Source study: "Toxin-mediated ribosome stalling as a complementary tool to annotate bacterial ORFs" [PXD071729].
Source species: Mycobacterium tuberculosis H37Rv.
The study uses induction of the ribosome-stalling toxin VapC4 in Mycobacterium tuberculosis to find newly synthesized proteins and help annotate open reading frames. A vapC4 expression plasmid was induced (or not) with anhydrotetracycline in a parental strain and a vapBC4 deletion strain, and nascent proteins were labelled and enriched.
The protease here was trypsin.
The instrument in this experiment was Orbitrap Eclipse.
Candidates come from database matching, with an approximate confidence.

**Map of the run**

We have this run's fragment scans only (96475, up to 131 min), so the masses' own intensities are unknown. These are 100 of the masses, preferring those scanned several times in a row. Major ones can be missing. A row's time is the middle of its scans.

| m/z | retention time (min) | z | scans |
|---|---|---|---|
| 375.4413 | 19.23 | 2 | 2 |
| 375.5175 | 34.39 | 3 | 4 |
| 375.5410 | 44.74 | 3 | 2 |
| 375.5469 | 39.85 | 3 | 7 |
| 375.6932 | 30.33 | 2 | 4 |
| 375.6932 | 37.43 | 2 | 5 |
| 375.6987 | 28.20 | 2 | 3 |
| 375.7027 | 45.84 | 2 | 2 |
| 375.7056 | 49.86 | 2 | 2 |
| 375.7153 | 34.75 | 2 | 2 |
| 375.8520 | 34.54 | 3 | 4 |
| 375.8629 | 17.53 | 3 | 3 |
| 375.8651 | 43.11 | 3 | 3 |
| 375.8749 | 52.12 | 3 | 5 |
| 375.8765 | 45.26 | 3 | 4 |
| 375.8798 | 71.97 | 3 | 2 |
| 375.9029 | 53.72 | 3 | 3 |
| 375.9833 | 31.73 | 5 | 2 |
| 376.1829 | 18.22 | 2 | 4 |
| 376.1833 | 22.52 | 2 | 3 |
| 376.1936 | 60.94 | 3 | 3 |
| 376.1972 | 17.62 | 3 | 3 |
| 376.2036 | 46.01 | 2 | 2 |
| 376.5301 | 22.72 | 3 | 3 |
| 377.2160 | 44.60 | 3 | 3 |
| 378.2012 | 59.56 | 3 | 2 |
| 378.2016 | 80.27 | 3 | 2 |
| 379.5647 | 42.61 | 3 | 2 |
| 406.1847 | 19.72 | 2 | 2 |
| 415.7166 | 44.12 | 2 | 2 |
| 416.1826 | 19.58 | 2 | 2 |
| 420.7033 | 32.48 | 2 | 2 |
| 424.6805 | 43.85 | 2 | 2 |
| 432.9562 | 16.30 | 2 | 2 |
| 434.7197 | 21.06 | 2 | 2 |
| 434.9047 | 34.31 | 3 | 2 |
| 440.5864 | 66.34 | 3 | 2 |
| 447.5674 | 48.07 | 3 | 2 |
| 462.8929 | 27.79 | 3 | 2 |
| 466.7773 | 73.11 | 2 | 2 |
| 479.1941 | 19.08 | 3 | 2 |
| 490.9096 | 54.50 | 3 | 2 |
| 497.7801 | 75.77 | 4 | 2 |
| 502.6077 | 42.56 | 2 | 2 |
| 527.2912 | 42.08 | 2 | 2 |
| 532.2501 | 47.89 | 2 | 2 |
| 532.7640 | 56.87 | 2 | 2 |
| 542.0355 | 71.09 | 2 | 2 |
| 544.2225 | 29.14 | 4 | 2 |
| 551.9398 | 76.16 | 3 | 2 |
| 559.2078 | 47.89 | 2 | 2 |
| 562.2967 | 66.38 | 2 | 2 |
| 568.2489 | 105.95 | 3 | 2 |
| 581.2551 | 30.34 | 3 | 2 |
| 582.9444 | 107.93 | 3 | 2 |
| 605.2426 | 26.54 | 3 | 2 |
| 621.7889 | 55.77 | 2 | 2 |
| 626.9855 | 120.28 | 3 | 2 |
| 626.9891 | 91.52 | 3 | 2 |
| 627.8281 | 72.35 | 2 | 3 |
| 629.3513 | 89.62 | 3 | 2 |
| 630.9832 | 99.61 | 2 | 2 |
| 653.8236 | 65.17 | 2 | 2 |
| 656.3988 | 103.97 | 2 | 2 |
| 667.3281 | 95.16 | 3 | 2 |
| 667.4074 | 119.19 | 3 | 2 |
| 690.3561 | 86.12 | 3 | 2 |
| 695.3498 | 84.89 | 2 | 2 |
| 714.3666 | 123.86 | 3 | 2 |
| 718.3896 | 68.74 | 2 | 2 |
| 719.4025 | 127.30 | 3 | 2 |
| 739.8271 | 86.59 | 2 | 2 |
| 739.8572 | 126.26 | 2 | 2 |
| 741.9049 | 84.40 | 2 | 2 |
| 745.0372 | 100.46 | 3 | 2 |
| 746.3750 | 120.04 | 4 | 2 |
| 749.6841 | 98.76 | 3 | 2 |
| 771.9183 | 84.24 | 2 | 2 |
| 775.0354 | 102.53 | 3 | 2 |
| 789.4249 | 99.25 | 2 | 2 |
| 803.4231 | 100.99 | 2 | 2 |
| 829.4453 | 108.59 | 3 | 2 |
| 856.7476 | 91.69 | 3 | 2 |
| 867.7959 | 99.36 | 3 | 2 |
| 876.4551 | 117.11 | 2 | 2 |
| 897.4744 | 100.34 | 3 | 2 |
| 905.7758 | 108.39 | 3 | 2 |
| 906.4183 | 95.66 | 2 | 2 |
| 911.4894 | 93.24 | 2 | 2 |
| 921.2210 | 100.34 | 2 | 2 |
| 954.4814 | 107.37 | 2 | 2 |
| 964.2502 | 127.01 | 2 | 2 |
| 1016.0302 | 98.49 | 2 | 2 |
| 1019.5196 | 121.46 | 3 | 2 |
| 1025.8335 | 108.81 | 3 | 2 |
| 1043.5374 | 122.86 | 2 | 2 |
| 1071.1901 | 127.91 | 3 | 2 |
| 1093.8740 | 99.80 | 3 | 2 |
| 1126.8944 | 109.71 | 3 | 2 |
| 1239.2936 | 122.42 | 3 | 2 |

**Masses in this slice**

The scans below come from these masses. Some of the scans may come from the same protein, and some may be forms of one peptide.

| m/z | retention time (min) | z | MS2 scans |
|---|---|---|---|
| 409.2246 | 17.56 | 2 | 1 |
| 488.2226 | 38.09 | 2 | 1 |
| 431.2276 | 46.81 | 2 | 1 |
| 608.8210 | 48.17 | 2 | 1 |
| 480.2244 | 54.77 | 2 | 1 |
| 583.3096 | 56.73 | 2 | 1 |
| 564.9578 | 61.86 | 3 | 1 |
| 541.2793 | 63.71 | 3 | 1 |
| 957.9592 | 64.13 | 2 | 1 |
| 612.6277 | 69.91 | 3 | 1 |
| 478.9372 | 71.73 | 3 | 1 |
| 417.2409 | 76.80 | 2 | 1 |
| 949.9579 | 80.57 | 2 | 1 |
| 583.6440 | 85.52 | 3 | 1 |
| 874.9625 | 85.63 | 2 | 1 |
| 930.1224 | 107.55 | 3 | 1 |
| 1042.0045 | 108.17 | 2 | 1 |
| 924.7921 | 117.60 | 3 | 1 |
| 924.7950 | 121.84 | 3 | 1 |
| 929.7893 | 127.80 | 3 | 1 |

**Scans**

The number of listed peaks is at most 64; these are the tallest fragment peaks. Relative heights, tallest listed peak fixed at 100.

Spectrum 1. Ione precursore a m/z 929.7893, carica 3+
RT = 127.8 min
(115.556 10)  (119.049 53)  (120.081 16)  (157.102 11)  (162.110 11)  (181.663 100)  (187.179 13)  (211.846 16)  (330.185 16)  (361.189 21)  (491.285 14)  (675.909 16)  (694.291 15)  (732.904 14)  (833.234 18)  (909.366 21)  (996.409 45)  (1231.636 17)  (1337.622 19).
Peaks accounted for:
y9	996.41
y8	909.37
y3	361.19
y12	1337.62
immonium F	120.08
b3-H2O	330.19
y6	694.29
Suggested sequence: ISFIAATNYALDAVVELSSQM[Oxidation]ADEGR - tentative, 60%; or other - tentative, 40%
Protein: Probable acyl-CoA dehydrogenase FadE10 (fadE10, P9WQF7), if the peptide is right

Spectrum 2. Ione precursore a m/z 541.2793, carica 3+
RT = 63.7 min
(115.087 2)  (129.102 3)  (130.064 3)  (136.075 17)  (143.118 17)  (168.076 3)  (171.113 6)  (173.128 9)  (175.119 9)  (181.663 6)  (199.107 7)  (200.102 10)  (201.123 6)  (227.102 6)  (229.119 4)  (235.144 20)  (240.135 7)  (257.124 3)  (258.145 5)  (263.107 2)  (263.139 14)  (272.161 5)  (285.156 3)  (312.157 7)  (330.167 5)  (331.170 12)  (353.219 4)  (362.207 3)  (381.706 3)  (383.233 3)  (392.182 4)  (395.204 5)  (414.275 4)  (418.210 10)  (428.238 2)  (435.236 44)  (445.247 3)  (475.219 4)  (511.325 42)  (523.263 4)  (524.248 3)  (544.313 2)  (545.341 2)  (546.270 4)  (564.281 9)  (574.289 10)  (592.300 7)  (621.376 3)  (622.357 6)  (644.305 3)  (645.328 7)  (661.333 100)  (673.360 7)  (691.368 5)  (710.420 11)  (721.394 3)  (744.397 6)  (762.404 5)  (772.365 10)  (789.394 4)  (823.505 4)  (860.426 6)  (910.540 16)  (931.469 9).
Peaks accounted for:
y5	661.33
y3	435.24
a2	235.14
internal VA-CO	143.12
immonium Y	136.08
b2	263.14
y5 2+	331.17
b5-H2O	574.29
y3-NH3	418.21
internal AQ	200.10
y6-NH3	772.37
y1	175.12
y4	564.28
internal TV-CO	173.13
y8	931.47
internal VET-H2O	312.16
b5	592.30
internal PE-CO	199.11
b6-H2O	673.36
b7-H2O	744.40
internal PE	227.10
y7	860.43
internal VA	171.11
internal TV	201.12
b6	691.37
internal VET	330.17
b7	762.40
y6 2+	395.20
internal TVA	272.16
y6	789.39
internal VE	229.12
internal YVE	392.18
y4-H2O	546.27
b3	362.21
y5-NH3	644.31
Suggested sequence: VYVETVAAQPEPYR - firm, 99%
Protein: Uncharacterized HTH-type transcriptional regulator Rv0472c (Rv0472c, P9WMD9)

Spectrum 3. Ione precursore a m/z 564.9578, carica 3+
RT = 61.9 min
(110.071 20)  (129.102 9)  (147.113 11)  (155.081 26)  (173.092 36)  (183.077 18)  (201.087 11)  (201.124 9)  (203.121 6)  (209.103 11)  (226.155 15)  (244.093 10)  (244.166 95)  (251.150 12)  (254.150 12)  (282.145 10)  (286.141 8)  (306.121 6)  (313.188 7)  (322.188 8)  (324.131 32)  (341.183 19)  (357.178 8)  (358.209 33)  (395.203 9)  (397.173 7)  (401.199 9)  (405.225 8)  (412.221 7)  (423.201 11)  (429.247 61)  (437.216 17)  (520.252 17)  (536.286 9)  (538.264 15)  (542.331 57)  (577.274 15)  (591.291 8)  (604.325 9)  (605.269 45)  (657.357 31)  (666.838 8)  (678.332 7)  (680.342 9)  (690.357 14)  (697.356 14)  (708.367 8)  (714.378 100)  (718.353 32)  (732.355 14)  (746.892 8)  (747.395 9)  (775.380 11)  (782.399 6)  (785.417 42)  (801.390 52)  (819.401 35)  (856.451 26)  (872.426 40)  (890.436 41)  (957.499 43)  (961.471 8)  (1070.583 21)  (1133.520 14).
Peaks accounted for:
y7	714.38
y2	244.17
y4	429.25
y5	542.33
b6-H2O	605.27
y10	957.50
y8	785.42
b9-H2O	890.44
a2	173.09
b8-H2O	819.40
y3	358.21
internal DAH	324.13
b7-H2O	718.35
y6	657.36
y9	856.45
y11	1070.58
immonium H	110.07
y3-NH3	341.18
b2-H2O	183.08
internal DAHL	437.22
y2-H2O	226.16
b12-H2O	1133.52
y14 2+	697.36
internal HL	251.15
internal AH	209.10
b2	201.09
internal VDAH	423.20
y1	147.11
b3-H2O	282.15
internal AGD	244.09
y12 2+	604.33
y15 2+ isotope	747.40
y1-H2O	129.10
internal AVDA	357.18
internal AVD	286.14
internal AHL	322.19
y15 2+	746.89
b10-H2O	961.47
b4-H2O	397.17
y4-NH3	412.22
Suggested sequence: EAVDAHLTAAGDLANPK - firm, 99%
Protein: Probable acyl-CoA dehydrogenase FadE10 (fadE10, P9WQF7)

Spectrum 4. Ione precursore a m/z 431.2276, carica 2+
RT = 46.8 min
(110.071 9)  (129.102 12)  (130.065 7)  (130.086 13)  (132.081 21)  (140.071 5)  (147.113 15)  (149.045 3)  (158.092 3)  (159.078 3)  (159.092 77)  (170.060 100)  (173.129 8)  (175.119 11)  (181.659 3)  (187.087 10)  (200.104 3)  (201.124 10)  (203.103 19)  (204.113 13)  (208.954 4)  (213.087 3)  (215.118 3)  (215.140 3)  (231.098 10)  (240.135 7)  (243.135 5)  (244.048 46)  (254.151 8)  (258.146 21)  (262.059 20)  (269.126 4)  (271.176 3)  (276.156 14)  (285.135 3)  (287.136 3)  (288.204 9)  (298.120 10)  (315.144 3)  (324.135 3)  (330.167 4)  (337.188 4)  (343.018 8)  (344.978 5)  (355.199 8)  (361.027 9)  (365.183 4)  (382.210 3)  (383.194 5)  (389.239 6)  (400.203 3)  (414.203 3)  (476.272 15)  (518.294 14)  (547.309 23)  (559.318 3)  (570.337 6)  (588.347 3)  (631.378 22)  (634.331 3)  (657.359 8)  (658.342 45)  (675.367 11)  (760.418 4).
Peaks accounted for:
immonium W	159.09
y6-NH3	658.34
y5	547.31
y2-H2O	258.15
y1	147.11
y4	476.27
y2	276.16
y1-NH3	130.09
y1-H2O	129.10
y6	675.37
b2-NH3	298.12
y6-H2O	657.36
y3	389.24
internal QAS-H2O	269.13
internal SLE	330.17
b2	315.14
internal QAS	287.14
Suggested sequence: WQASLEK - firm, 99%
Protein: Probable acyl-CoA dehydrogenase FadE10 (fadE10, P9WQF7)

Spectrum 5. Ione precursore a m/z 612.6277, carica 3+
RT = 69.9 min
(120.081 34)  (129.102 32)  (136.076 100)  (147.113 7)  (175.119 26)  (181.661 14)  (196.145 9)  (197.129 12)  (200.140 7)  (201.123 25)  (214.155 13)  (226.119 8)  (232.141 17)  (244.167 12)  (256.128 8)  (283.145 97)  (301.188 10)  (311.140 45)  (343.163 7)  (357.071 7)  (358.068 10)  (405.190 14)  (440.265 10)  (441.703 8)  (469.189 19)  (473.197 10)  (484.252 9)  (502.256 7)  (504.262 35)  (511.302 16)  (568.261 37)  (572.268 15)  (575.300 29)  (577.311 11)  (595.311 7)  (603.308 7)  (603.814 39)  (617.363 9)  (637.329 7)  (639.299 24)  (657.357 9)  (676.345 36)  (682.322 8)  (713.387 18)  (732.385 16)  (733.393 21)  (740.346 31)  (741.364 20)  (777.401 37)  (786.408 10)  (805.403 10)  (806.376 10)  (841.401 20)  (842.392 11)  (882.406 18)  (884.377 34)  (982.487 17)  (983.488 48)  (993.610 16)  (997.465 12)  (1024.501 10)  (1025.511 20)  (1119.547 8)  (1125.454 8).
Peaks accounted for:
immonium Y	136.08
a2	283.15
b2	311.14
y4	568.26
y6-CH4SO	676.35
y4-CH4SO	504.26
immonium F	120.08
y6	740.35
y5-CH4SO	575.30
y1	175.12
y5	639.30
y7	841.40
y3	469.19
b7	882.41
y3-CH4SO	405.19
y10-CH4SO	1119.55
b7 2+	441.70
internal NDL	343.16
Suggested sequence: YFVDKNDLTTAVM[Oxidation]M[Oxidation]R - firm, 99%
Protein: Uncharacterized HTH-type transcriptional regulator Rv0472c (Rv0472c, P9WMD9)

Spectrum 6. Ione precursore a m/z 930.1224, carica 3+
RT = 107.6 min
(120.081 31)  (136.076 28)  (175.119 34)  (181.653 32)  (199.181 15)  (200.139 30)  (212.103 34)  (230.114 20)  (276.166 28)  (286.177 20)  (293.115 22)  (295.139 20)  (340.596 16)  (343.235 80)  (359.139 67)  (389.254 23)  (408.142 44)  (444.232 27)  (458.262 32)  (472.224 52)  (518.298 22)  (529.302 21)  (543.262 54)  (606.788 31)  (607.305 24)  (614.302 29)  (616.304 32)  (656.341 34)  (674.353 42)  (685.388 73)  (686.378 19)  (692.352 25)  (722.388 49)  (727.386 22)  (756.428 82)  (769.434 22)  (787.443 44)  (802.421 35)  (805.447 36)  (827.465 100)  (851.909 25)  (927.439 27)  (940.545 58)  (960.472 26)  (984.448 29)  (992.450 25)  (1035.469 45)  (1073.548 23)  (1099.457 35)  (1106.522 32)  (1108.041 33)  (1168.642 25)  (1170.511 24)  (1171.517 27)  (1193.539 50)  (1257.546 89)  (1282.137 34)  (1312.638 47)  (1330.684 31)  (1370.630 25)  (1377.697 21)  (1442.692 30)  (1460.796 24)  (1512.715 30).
Peaks accounted for:
y11	1257.55
internal PNM[Oxidation]	359.14
internal PNM[Oxidation]IA	543.26
internal IPNM[Oxidation]	472.22
y11-CH4SO	1193.54
y6	722.39
y24-NH3 2+	1312.64
b7-H2O	787.44
b6-H2O	674.35
b7	805.45
y9	1099.46
y1	175.12
immonium F	120.08
b12-NH3	1330.68
y14	1512.72
internal PNM[Oxidation]IAA	614.30
y8	984.45
y2	276.17
y10 isotope	1171.52
y18 2+	992.45
b6	692.35
y12	1370.63
y10	1170.51
y3	389.25
y4	518.30
Suggested sequence: FTQTTLIPNM[Oxidation]IAALSADM[Oxidation]DGFELTR - firm, 99%
Protein: Uncharacterized HTH-type transcriptional regulator Rv0472c (Rv0472c, P9WMD9)
Further peaks fit a co-eluting peptide: NLPAGHGLNAQTGVYEDLLAAGVADPVK (3+, m/z 930.82): y3 343.24, y4 458.26, y5 529.30, y7 685.39, y8 756.43, y9 827.47, y10 940.55, b11 1073.55

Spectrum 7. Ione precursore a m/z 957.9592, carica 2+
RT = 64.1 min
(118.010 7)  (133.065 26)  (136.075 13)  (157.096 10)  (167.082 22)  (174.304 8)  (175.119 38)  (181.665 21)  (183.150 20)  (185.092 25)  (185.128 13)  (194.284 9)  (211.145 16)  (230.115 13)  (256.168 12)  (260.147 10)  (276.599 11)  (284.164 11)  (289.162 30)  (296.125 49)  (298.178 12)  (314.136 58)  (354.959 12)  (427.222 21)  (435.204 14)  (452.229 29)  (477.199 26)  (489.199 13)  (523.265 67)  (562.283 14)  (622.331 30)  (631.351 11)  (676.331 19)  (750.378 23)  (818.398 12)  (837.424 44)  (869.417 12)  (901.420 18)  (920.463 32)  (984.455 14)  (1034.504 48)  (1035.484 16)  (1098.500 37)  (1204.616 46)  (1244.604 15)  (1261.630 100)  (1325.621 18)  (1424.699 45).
Peaks accounted for:
y12-CH4SO	1261.63
y4	523.27
internal PSE	314.14
internal PSE-H2O	296.13
y9-CH4SO	1034.50
y11-CH4SO	1204.62
y13-CH4SO	1424.70
y7	837.42
y1	175.12
y9	1098.50
y8-CH4SO	920.46
y5	622.33
y2	289.16
y3	452.23
internal PSEY	477.20
y6	750.38
b4	427.22
a2	183.15
y12	1325.62
y16 2+	901.42
b2	211.15
y8	984.46
y3-NH3	435.20
immonium Y	136.08
b3	298.18
y16-CH4SO 2+	869.42
Suggested sequence: IPSEYGGLNM[Oxidation]SQVAYNR - firm, 99%
Protein: Probable acyl-CoA dehydrogenase FadE10 (fadE10, P9WQF7)

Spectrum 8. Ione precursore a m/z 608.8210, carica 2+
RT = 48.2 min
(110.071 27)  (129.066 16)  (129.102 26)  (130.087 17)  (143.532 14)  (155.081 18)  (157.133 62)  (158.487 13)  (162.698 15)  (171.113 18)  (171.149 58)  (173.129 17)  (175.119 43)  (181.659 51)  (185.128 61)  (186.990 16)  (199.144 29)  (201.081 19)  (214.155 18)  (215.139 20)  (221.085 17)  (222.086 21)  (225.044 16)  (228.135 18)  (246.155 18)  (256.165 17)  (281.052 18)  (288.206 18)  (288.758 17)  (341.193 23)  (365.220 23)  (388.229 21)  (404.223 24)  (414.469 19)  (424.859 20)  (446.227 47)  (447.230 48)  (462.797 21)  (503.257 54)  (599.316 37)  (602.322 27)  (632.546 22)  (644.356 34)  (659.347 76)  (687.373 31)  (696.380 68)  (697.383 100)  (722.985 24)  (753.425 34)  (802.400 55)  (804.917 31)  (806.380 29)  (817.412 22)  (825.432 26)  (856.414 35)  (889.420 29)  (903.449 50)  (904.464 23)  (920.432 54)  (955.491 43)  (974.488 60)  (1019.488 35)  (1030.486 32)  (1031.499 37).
Peaks accounted for: none
Suggested sequence: no confident match
Several fragments fit a peptide of similar m/z: VVVNM[Oxidation]GVGEAAR (2+, m/z 609.32): y1 175.12, b2 199.14, y2 246.16, y5 503.26, y6 602.32, y7 659.35, y8 806.38, y9 920.43, y10 1019.49

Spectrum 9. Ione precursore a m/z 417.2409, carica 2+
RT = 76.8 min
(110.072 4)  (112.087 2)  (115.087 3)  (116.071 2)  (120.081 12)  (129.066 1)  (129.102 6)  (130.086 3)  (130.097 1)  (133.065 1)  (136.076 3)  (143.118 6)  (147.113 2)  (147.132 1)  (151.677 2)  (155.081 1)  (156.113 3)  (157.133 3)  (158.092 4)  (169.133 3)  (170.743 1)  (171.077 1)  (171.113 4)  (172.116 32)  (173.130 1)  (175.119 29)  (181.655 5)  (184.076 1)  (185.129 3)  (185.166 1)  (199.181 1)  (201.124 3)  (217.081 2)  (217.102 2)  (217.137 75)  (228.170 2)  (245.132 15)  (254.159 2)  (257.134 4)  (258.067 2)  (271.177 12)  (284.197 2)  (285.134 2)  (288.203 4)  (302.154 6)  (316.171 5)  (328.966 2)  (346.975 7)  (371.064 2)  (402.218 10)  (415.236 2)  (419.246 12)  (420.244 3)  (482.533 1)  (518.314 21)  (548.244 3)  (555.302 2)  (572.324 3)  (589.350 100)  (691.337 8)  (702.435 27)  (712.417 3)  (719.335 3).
Peaks accounted for:
y5	589.35
a2	217.14
y1	175.12
y6	702.44
y4	518.31
b2	245.13
y2-NH3	271.18
y3	419.25
y3-NH3	402.22
internal AVM	302.15
internal AV-CO	143.12
b3	316.17
y2	288.20
internal AV	171.11
y1-NH3	158.09
internal LA-CO	157.13
internal LA	185.13
y5-NH3	572.32
b4	415.24
internal LAV	284.20
immonium R-NH3	112.09
Suggested sequence: MLAVMLR - firm, 99%
Protein: Uncharacterized HTH-type transcriptional regulator Rv0472c (Rv0472c, P9WMD9)

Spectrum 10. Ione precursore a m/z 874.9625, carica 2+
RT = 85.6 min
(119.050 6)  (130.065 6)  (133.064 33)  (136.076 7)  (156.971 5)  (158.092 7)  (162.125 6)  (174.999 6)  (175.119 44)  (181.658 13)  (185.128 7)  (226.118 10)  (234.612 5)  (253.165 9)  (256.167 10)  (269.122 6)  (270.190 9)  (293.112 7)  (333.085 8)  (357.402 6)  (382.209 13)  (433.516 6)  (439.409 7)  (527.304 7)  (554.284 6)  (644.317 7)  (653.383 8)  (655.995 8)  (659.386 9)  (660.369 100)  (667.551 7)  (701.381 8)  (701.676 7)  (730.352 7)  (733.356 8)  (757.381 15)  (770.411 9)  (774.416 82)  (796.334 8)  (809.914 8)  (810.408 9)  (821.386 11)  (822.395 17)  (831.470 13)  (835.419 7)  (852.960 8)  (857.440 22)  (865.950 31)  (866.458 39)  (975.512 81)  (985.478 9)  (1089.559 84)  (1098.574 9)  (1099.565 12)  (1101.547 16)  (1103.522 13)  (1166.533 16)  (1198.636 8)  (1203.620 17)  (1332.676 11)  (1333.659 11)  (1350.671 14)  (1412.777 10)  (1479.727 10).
Peaks accounted for:
y6	660.37
b9	1089.56
b6	774.42
y9	975.51
y1	175.12
precursor-NH3 2+	866.46
precursor-H2O 2+	865.95
b7-H2O	857.44
y11	1203.62
b6-NH3	757.38
y12	1350.67
b3-NH3	382.21
b12	1332.68
y12-NH3	1333.66
y13	1479.73
b2-NH3	253.17
b5	659.39
b2	270.19
y14-NH3 2+	809.91
y1-NH3	158.09
Suggested sequence: LREFLDTVDGSVIER - firm, 99%
Protein: Probable acyl-CoA dehydrogenase FadE10 (fadE10, P9WQF7)

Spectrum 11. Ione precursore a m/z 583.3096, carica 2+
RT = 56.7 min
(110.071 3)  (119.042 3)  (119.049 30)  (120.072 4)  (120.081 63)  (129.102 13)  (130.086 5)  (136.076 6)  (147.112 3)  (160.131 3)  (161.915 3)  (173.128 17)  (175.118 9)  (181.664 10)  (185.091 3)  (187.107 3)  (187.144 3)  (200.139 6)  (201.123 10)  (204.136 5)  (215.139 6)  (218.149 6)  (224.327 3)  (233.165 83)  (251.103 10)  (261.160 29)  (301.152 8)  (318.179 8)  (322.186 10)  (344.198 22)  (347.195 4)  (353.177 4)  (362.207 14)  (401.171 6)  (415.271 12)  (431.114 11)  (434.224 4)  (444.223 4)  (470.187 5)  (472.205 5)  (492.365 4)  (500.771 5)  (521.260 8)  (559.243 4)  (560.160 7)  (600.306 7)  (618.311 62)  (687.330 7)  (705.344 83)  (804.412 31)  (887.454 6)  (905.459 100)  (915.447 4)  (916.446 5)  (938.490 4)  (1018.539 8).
Peaks accounted for:
y9	905.46
y7	705.34
a2	233.17
immonium F	120.08
y6	618.31
y8	804.41
b2	261.16
b3-H2O	344.20
b3	362.21
y1-H2O	129.10
y2-NH3	201.12
y10	1018.54
y5	521.26
y7-H2O	687.33
y6-H2O	600.31
internal LT	215.14
y2	218.15
y9-H2O	887.45
y2-H2O	200.14
y10-H2O 2+	500.77
y1-NH3	130.09
internal PSSEA	472.21
y3	347.20
y4	434.22
y7 2+	353.18
y9-H2O 2+	444.22
internal SP	185.09
internal VS	187.11
y1	147.11
internal LT-CO	187.14
Suggested sequence: FLTVSPSSEAK - firm, 99%
Protein: Probable acyl-CoA dehydrogenase FadE10 (fadE10, P9WQF7)

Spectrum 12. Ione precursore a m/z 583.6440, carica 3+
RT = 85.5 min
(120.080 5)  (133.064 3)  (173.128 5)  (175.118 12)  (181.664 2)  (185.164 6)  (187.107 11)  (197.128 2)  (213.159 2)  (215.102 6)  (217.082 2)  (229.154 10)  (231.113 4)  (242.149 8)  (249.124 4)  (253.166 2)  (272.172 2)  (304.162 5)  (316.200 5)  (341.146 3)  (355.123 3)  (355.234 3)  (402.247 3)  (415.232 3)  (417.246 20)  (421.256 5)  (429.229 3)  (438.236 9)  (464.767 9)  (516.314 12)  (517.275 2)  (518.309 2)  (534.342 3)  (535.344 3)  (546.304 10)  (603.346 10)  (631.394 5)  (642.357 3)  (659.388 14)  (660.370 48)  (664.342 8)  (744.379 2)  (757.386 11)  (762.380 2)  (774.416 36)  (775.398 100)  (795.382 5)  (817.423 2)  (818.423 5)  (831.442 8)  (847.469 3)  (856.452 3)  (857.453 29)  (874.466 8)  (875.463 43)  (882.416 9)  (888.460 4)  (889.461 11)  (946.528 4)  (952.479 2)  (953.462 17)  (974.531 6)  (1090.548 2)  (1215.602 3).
The same neutral mass as scan 10, at another charge and at about the same time. The peaks in common include scan 10's b5, b6, y1 and y6.
Peaks accounted for:
y7	775.40
y6	660.37
b7	875.46
b6	774.42
b7-H2O	857.45
y3	417.25
b5	659.39
y1	175.12
y4	516.31
b6-NH3	757.39
internal SV	187.11
b4	546.30
y5	603.35
b7 2+	438.24
y8	874.47
internal VI-CO	185.16
b8	974.53
y14 2+	818.42
immonium F	120.08
a5	631.39
y2	304.16
b7-H2O 2+	429.23
y8-H2O	856.45
a7	847.47
b11-H2O	1215.60
b5-NH3	642.36
internal DT	217.08
b2-NH3	253.17
a4	518.31
internal VI	213.16
y10	1090.55
Suggested sequence: LREFLDTVDGSVIER - firm, 99%
Protein: Probable acyl-CoA dehydrogenase FadE10 (fadE10, P9WQF7)
Further peaks fit a co-eluting peptide: DVASMFDGVAR (2+, m/z 584.28): b2 215.10, y4 402.25, y5 517.28, y6 664.34, y7 795.38, y8 882.42

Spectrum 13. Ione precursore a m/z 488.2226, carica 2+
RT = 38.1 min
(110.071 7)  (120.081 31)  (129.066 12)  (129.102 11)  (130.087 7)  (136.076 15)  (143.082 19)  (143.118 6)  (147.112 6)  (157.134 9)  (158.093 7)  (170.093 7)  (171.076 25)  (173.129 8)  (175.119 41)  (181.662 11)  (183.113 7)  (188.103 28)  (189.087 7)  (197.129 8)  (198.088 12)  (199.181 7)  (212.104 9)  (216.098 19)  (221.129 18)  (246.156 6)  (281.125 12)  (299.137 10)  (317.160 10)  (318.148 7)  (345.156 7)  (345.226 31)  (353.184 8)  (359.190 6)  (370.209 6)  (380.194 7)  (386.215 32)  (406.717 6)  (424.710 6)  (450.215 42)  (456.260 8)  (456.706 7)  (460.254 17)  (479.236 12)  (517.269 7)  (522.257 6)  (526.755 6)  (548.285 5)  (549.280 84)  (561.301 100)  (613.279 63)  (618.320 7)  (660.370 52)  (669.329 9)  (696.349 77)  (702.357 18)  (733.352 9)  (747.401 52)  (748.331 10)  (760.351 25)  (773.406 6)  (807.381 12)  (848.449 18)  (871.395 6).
Peaks accounted for:
y5-CH4SO	549.28
y6-CH4SO	696.35
y5	613.28
y4	450.22
y1	175.12
y4-CH4SO	386.22
immonium F	120.08
a2	188.10
y6	760.35
b2	216.10
immonium Y	136.08
b2-H2O	198.09
b3-H2O	345.16
y1-NH3	158.09
y2	246.16
Suggested sequence: NTFYGM[Oxidation]AR - firm, 99%
Protein: Probable acyl-CoA dehydrogenase FadE10 (fadE10, P9WQF7)
Further peaks fit a co-eluting peptide: GATSVTDAVR (2+, m/z 488.76): b2 129.07, y3 345.23, y4 460.25, y5 561.30, y6 660.37, y7 747.40, y8 848.45

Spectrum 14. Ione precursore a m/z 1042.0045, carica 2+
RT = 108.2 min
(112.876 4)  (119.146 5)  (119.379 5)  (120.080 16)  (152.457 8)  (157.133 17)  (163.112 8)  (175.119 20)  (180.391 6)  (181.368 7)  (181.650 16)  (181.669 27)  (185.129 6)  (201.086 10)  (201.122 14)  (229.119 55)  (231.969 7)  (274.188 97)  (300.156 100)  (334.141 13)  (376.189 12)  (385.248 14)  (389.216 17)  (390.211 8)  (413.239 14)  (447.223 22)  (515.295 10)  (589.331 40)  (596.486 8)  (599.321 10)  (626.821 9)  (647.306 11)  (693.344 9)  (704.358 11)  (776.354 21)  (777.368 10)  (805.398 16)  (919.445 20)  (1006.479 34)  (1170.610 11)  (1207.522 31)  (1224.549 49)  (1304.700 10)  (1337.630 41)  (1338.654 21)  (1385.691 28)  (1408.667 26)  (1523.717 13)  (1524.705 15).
Peaks accounted for:
b3	300.16
y2	274.19
b2	229.12
y10	1224.55
y11	1337.63
y5	589.33
y9	1006.48
y10-NH3	1207.52
y12	1408.67
internal ALFD	447.22
y8	919.45
y1	175.12
internal AL-CO	157.13
y3	389.22
y7	805.40
immonium F	120.08
a2	201.12
b4	413.24
internal FDA	334.14
internal LFD	376.19
y6	704.36
internal EA	201.09
internal AL	185.13
Suggested sequence: VEALFDALW[Dioxidation]SNTDSIDVR - good, 90%
Protein: Probable acyl-CoA dehydrogenase FadE10 (fadE10, P9WQF7)

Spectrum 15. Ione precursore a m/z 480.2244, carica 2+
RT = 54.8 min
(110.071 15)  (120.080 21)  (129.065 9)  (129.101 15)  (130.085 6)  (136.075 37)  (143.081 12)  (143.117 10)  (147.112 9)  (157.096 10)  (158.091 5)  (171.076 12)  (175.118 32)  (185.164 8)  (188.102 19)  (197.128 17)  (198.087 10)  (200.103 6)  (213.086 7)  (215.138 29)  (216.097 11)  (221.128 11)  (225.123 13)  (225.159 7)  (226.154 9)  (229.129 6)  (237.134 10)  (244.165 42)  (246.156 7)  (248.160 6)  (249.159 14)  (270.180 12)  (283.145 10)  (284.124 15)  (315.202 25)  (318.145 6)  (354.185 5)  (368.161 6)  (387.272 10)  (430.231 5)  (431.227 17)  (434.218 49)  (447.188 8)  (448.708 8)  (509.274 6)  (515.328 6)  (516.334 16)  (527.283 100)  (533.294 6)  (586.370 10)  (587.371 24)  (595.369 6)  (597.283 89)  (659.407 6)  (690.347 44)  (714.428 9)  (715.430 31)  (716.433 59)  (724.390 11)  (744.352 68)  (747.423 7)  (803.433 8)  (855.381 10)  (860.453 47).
Compared with scan 13, the neutral mass is about 16.00 Da lighter. The peaks in common include scan 13's b2, y1 and y2. Shifted by that mass: scan 13's y4 to 434.22, y5 to 597.28, y6 to 744.35.
Peaks accounted for:
y5	597.28
y6	744.35
y4	434.22
immonium Y	136.08
y1	175.12
immonium F	120.08
a2	188.10
b2	216.10
b2-H2O	198.09
y2	246.16
internal FYG	368.16
y2-NH3	229.13
y1-NH3	158.09
Suggested sequence: NTFYGMAR - firm, 99%
Protein: Probable acyl-CoA dehydrogenase FadE10 (fadE10, P9WQF7)

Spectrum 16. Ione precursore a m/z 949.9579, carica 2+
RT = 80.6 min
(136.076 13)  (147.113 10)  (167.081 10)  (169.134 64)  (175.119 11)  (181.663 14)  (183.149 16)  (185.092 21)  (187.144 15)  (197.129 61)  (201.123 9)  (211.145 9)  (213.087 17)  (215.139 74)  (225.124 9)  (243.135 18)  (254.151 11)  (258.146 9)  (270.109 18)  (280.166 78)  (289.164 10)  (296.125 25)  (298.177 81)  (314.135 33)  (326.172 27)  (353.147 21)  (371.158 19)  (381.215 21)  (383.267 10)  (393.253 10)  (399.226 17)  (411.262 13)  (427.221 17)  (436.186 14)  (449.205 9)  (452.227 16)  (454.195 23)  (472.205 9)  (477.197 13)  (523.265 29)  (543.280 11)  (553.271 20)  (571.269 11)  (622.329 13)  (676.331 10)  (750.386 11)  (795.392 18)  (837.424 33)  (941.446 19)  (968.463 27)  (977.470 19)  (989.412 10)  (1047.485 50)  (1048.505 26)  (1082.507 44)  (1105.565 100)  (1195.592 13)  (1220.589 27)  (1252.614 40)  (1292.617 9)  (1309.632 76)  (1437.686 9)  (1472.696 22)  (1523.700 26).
Compared with scan 7, the neutral mass is about 16.00 Da lighter. Shared peaks include that scan's b4, y1, y2, y3, y4, y5, y6 and y7. Moved by the same mass: scan 7's y8 to 968.46, y9 to 1082.51, y12 to 1309.63.
Peaks accounted for:
b3	298.18
b3-H2O	280.17
y12	1309.63
y9	1082.51
y11	1252.61
y7	837.42
internal PSE	314.14
y4	523.27
y8	968.46
internal PSE-H2O	296.13
y13	1472.70
precursor-NH3 2+	941.45
b4	427.22
a4	399.23
a2	183.15
y3	452.23
immonium Y	136.08
y5	622.33
y10	1195.59
internal PSEY	477.20
y6	750.39
y1	175.12
y2	289.16
b2	211.15
y12-NH3	1292.62
Suggested sequence: IPSEYGGLNMSQVAYNR - firm, 99%
Protein: Probable acyl-CoA dehydrogenase FadE10 (fadE10, P9WQF7)
Further peaks fit a co-eluting peptide: EITPVTLPDGTTVSTDDGPRPGTTYEK (3+, m/z 949.80): y1 147.11, b2 243.14, y7 795.39, y10 1105.57, y11 1220.59, y14 1523.70

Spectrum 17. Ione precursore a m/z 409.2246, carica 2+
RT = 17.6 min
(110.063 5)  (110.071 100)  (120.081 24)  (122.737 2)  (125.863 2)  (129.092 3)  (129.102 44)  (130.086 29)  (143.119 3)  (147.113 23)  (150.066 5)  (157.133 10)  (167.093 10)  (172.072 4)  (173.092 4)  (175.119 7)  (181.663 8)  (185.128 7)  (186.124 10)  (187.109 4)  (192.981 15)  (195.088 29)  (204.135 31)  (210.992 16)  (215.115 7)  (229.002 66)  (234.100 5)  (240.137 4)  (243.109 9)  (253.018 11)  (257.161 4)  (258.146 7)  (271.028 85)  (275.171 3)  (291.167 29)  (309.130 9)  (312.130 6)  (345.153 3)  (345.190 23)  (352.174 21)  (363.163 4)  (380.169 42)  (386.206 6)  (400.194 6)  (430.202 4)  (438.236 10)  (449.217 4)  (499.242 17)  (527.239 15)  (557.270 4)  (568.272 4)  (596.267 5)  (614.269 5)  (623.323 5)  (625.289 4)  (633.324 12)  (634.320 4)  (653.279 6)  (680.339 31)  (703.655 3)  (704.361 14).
Peaks accounted for:
y1-H2O	129.10
y1-NH3	130.09
y1	147.11
y7	704.36
y6	633.32
a2	157.13
b2	185.13
y2-NH3	258.15
y3-H2O	386.21
y2-H2O	257.16
y2	275.17
Suggested sequence: LAGTAEQK - good, 90%
Protein: Probable acyl-CoA dehydrogenase FadE10 (fadE10, P9WQF7)

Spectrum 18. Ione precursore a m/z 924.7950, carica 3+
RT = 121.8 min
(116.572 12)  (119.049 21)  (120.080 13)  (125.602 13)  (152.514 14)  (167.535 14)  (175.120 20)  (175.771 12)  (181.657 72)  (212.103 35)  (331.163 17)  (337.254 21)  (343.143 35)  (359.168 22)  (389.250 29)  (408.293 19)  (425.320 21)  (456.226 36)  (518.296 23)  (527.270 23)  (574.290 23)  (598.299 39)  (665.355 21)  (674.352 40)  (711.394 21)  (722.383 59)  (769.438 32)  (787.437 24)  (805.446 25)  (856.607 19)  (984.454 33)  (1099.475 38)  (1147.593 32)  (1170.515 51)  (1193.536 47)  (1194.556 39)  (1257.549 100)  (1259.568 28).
Against scan 6, the neutral mass is about 15.98 Da lighter. Recurring here: scan 6's y1, y3, y4, y6, y8, y9, y10 and y11.
Peaks accounted for:
y11	1257.55
y6	722.38
y10	1170.52
b6-H2O	674.35
y9	1099.48
internal IPNM	456.23
internal PNM	343.14
internal PN	212.10
y8	984.45
b10	1147.59
y3	389.25
b7	805.45
b7-H2O	787.44
y4	518.30
internal PNMIA	527.27
b3-H2O	359.17
y5	665.36
y1	175.12
internal TQT	331.16
immonium F	120.08
Suggested sequence: FTQTTLIPNMIAALSADM[Oxidation]DGFELTR - good, 90%
Protein: Uncharacterized HTH-type transcriptional regulator Rv0472c (Rv0472c, P9WMD9)

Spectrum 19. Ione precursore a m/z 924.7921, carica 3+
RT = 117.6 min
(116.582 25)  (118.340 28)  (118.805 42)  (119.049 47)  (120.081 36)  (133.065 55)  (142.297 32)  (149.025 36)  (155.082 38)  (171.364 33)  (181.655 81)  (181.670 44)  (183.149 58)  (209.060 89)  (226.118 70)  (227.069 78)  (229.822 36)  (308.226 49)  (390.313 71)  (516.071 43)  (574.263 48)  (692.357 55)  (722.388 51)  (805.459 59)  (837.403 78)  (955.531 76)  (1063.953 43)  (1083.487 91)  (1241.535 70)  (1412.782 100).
Relative to scan 6, the neutral mass is about 15.99 Da lighter. Recurring here: scan 6's b6, b7 and y6. Shifted by that mass: scan 6's y9 to 1083.49, y11 to 1241.54.
Peaks accounted for:
y9	1083.49
y7	837.40
y11	1241.54
b7	805.46
b6	692.36
y6	722.39
immonium F	120.08
Suggested sequence: FTQTTLIPNM[Oxidation]IAALSADMDGFELTR - good, 90%
Protein: Uncharacterized HTH-type transcriptional regulator Rv0472c (Rv0472c, P9WMD9)

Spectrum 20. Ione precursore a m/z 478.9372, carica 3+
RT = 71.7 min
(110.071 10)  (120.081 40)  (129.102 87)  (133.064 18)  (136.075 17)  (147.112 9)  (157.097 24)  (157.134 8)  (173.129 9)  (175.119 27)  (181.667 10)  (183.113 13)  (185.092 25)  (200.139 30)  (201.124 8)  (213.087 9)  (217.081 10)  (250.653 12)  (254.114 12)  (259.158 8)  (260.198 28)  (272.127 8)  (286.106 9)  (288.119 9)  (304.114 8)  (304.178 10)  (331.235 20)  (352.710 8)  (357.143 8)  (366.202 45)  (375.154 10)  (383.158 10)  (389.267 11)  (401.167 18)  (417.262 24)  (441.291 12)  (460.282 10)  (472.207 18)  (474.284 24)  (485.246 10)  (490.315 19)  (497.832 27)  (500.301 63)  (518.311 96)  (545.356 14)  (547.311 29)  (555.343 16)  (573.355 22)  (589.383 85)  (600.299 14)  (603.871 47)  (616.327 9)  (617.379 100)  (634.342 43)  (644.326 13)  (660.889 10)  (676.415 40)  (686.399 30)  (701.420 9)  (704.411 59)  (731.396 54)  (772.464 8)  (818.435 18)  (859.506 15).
Peaks accounted for:
b5	617.38
b4	518.31
a5	589.38
b4-H2O	500.30
b6	704.41
y7	731.40
y7 2+	366.20
y6	634.34
immonium F	120.08
a6	676.42
b6-H2O	686.40
internal AK	200.14
y5	547.31
y2	260.20
internal SP	185.09
b3	417.26
internal SP-CO	157.10
y3	331.24
a4	490.32
y8	818.44
internal PSSE	401.17
internal PSSEA	472.21
internal PSSEAK	600.30
internal TV-H2O	183.11
internal SPS-H2O	254.11
b4-H2O 2+	250.65
a3	389.27
b2	304.18
internal SE	217.08
internal SSEA	375.15
y4	460.28
internal TV-CO	173.13
internal SSE-H2O	286.11
y6-H2O	616.33
internal SEA	288.12
b6 2+	352.71
internal TV	201.12
internal SSE	304.11
internal SPS	272.13
Suggested sequence: RFLTVSPSSEAKL - firm, 99%
Protein: Probable acyl-CoA dehydrogenase FadE10 (fadE10, P9WQF7)

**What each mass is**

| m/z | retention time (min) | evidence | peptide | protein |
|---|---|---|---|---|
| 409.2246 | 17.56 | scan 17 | LAGTAEQK | fadE10 |
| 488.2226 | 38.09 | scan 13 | NTFYGM[Oxidation]AR | fadE10 |
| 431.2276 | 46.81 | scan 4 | WQASLEK | fadE10 |
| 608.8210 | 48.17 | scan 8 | unassigned | - |
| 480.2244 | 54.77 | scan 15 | NTFYGMAR | fadE10 |
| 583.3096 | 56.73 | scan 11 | FLTVSPSSEAK | fadE10 |
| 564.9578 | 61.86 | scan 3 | EAVDAHLTAAGDLANPK | fadE10 |
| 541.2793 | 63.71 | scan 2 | VYVETVAAQPEPYR | Rv0472c |
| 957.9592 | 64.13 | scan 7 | IPSEYGGLNM[Oxidation]SQVAYNR | fadE10 |
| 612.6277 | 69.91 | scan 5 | YFVDKNDLTTAVM[Oxidation]M[Oxidation]R | Rv0472c |
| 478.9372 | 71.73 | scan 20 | RFLTVSPSSEAKL | fadE10 |
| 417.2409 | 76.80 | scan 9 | MLAVMLR | Rv0472c |
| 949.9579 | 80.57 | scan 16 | IPSEYGGLNMSQVAYNR | fadE10 |
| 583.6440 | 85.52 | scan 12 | LREFLDTVDGSVIER | fadE10 |
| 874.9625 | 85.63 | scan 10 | LREFLDTVDGSVIER | fadE10 |
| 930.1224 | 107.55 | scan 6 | FTQTTLIPNM[Oxidation]IAALSADM[Oxidation]DGFELTR | Rv0472c |
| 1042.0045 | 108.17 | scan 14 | VEALFDALW[Dioxidation]SNTDSIDVR | fadE10 |
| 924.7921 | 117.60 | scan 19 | FTQTTLIPNM[Oxidation]IAALSADMDGFELTR | Rv0472c |
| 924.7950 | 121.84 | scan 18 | FTQTTLIPNMIAALSADM[Oxidation]DGFELTR | Rv0472c |
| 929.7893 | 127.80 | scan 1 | ISFIAATNYALDAVVELSSQM[Oxidation]ADEGR (uncertain) | fadE10, if the peptide is right |

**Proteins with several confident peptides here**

- Scans 2, 5, 6, 9, 18 and 19: 4 peptides of Uncharacterized HTH-type transcriptional regulator Rv0472c (Rv0472c, P9WMD9). These scans cover residues 64-103, 108-121 and 145-151 of its 234 residues.
- Scans 3, 4, 7, 10, 11, 12, 13, 14, 15, 16, 17 and 20: 9 peptides of Probable acyl-CoA dehydrogenase FadE10 (fadE10, P9WQF7). These scans cover residues 64-78, 100-116, 146-153, 435-451, 509-523, 577-594 and 638-650 of its 650 residues. Scan 1 may belong here too.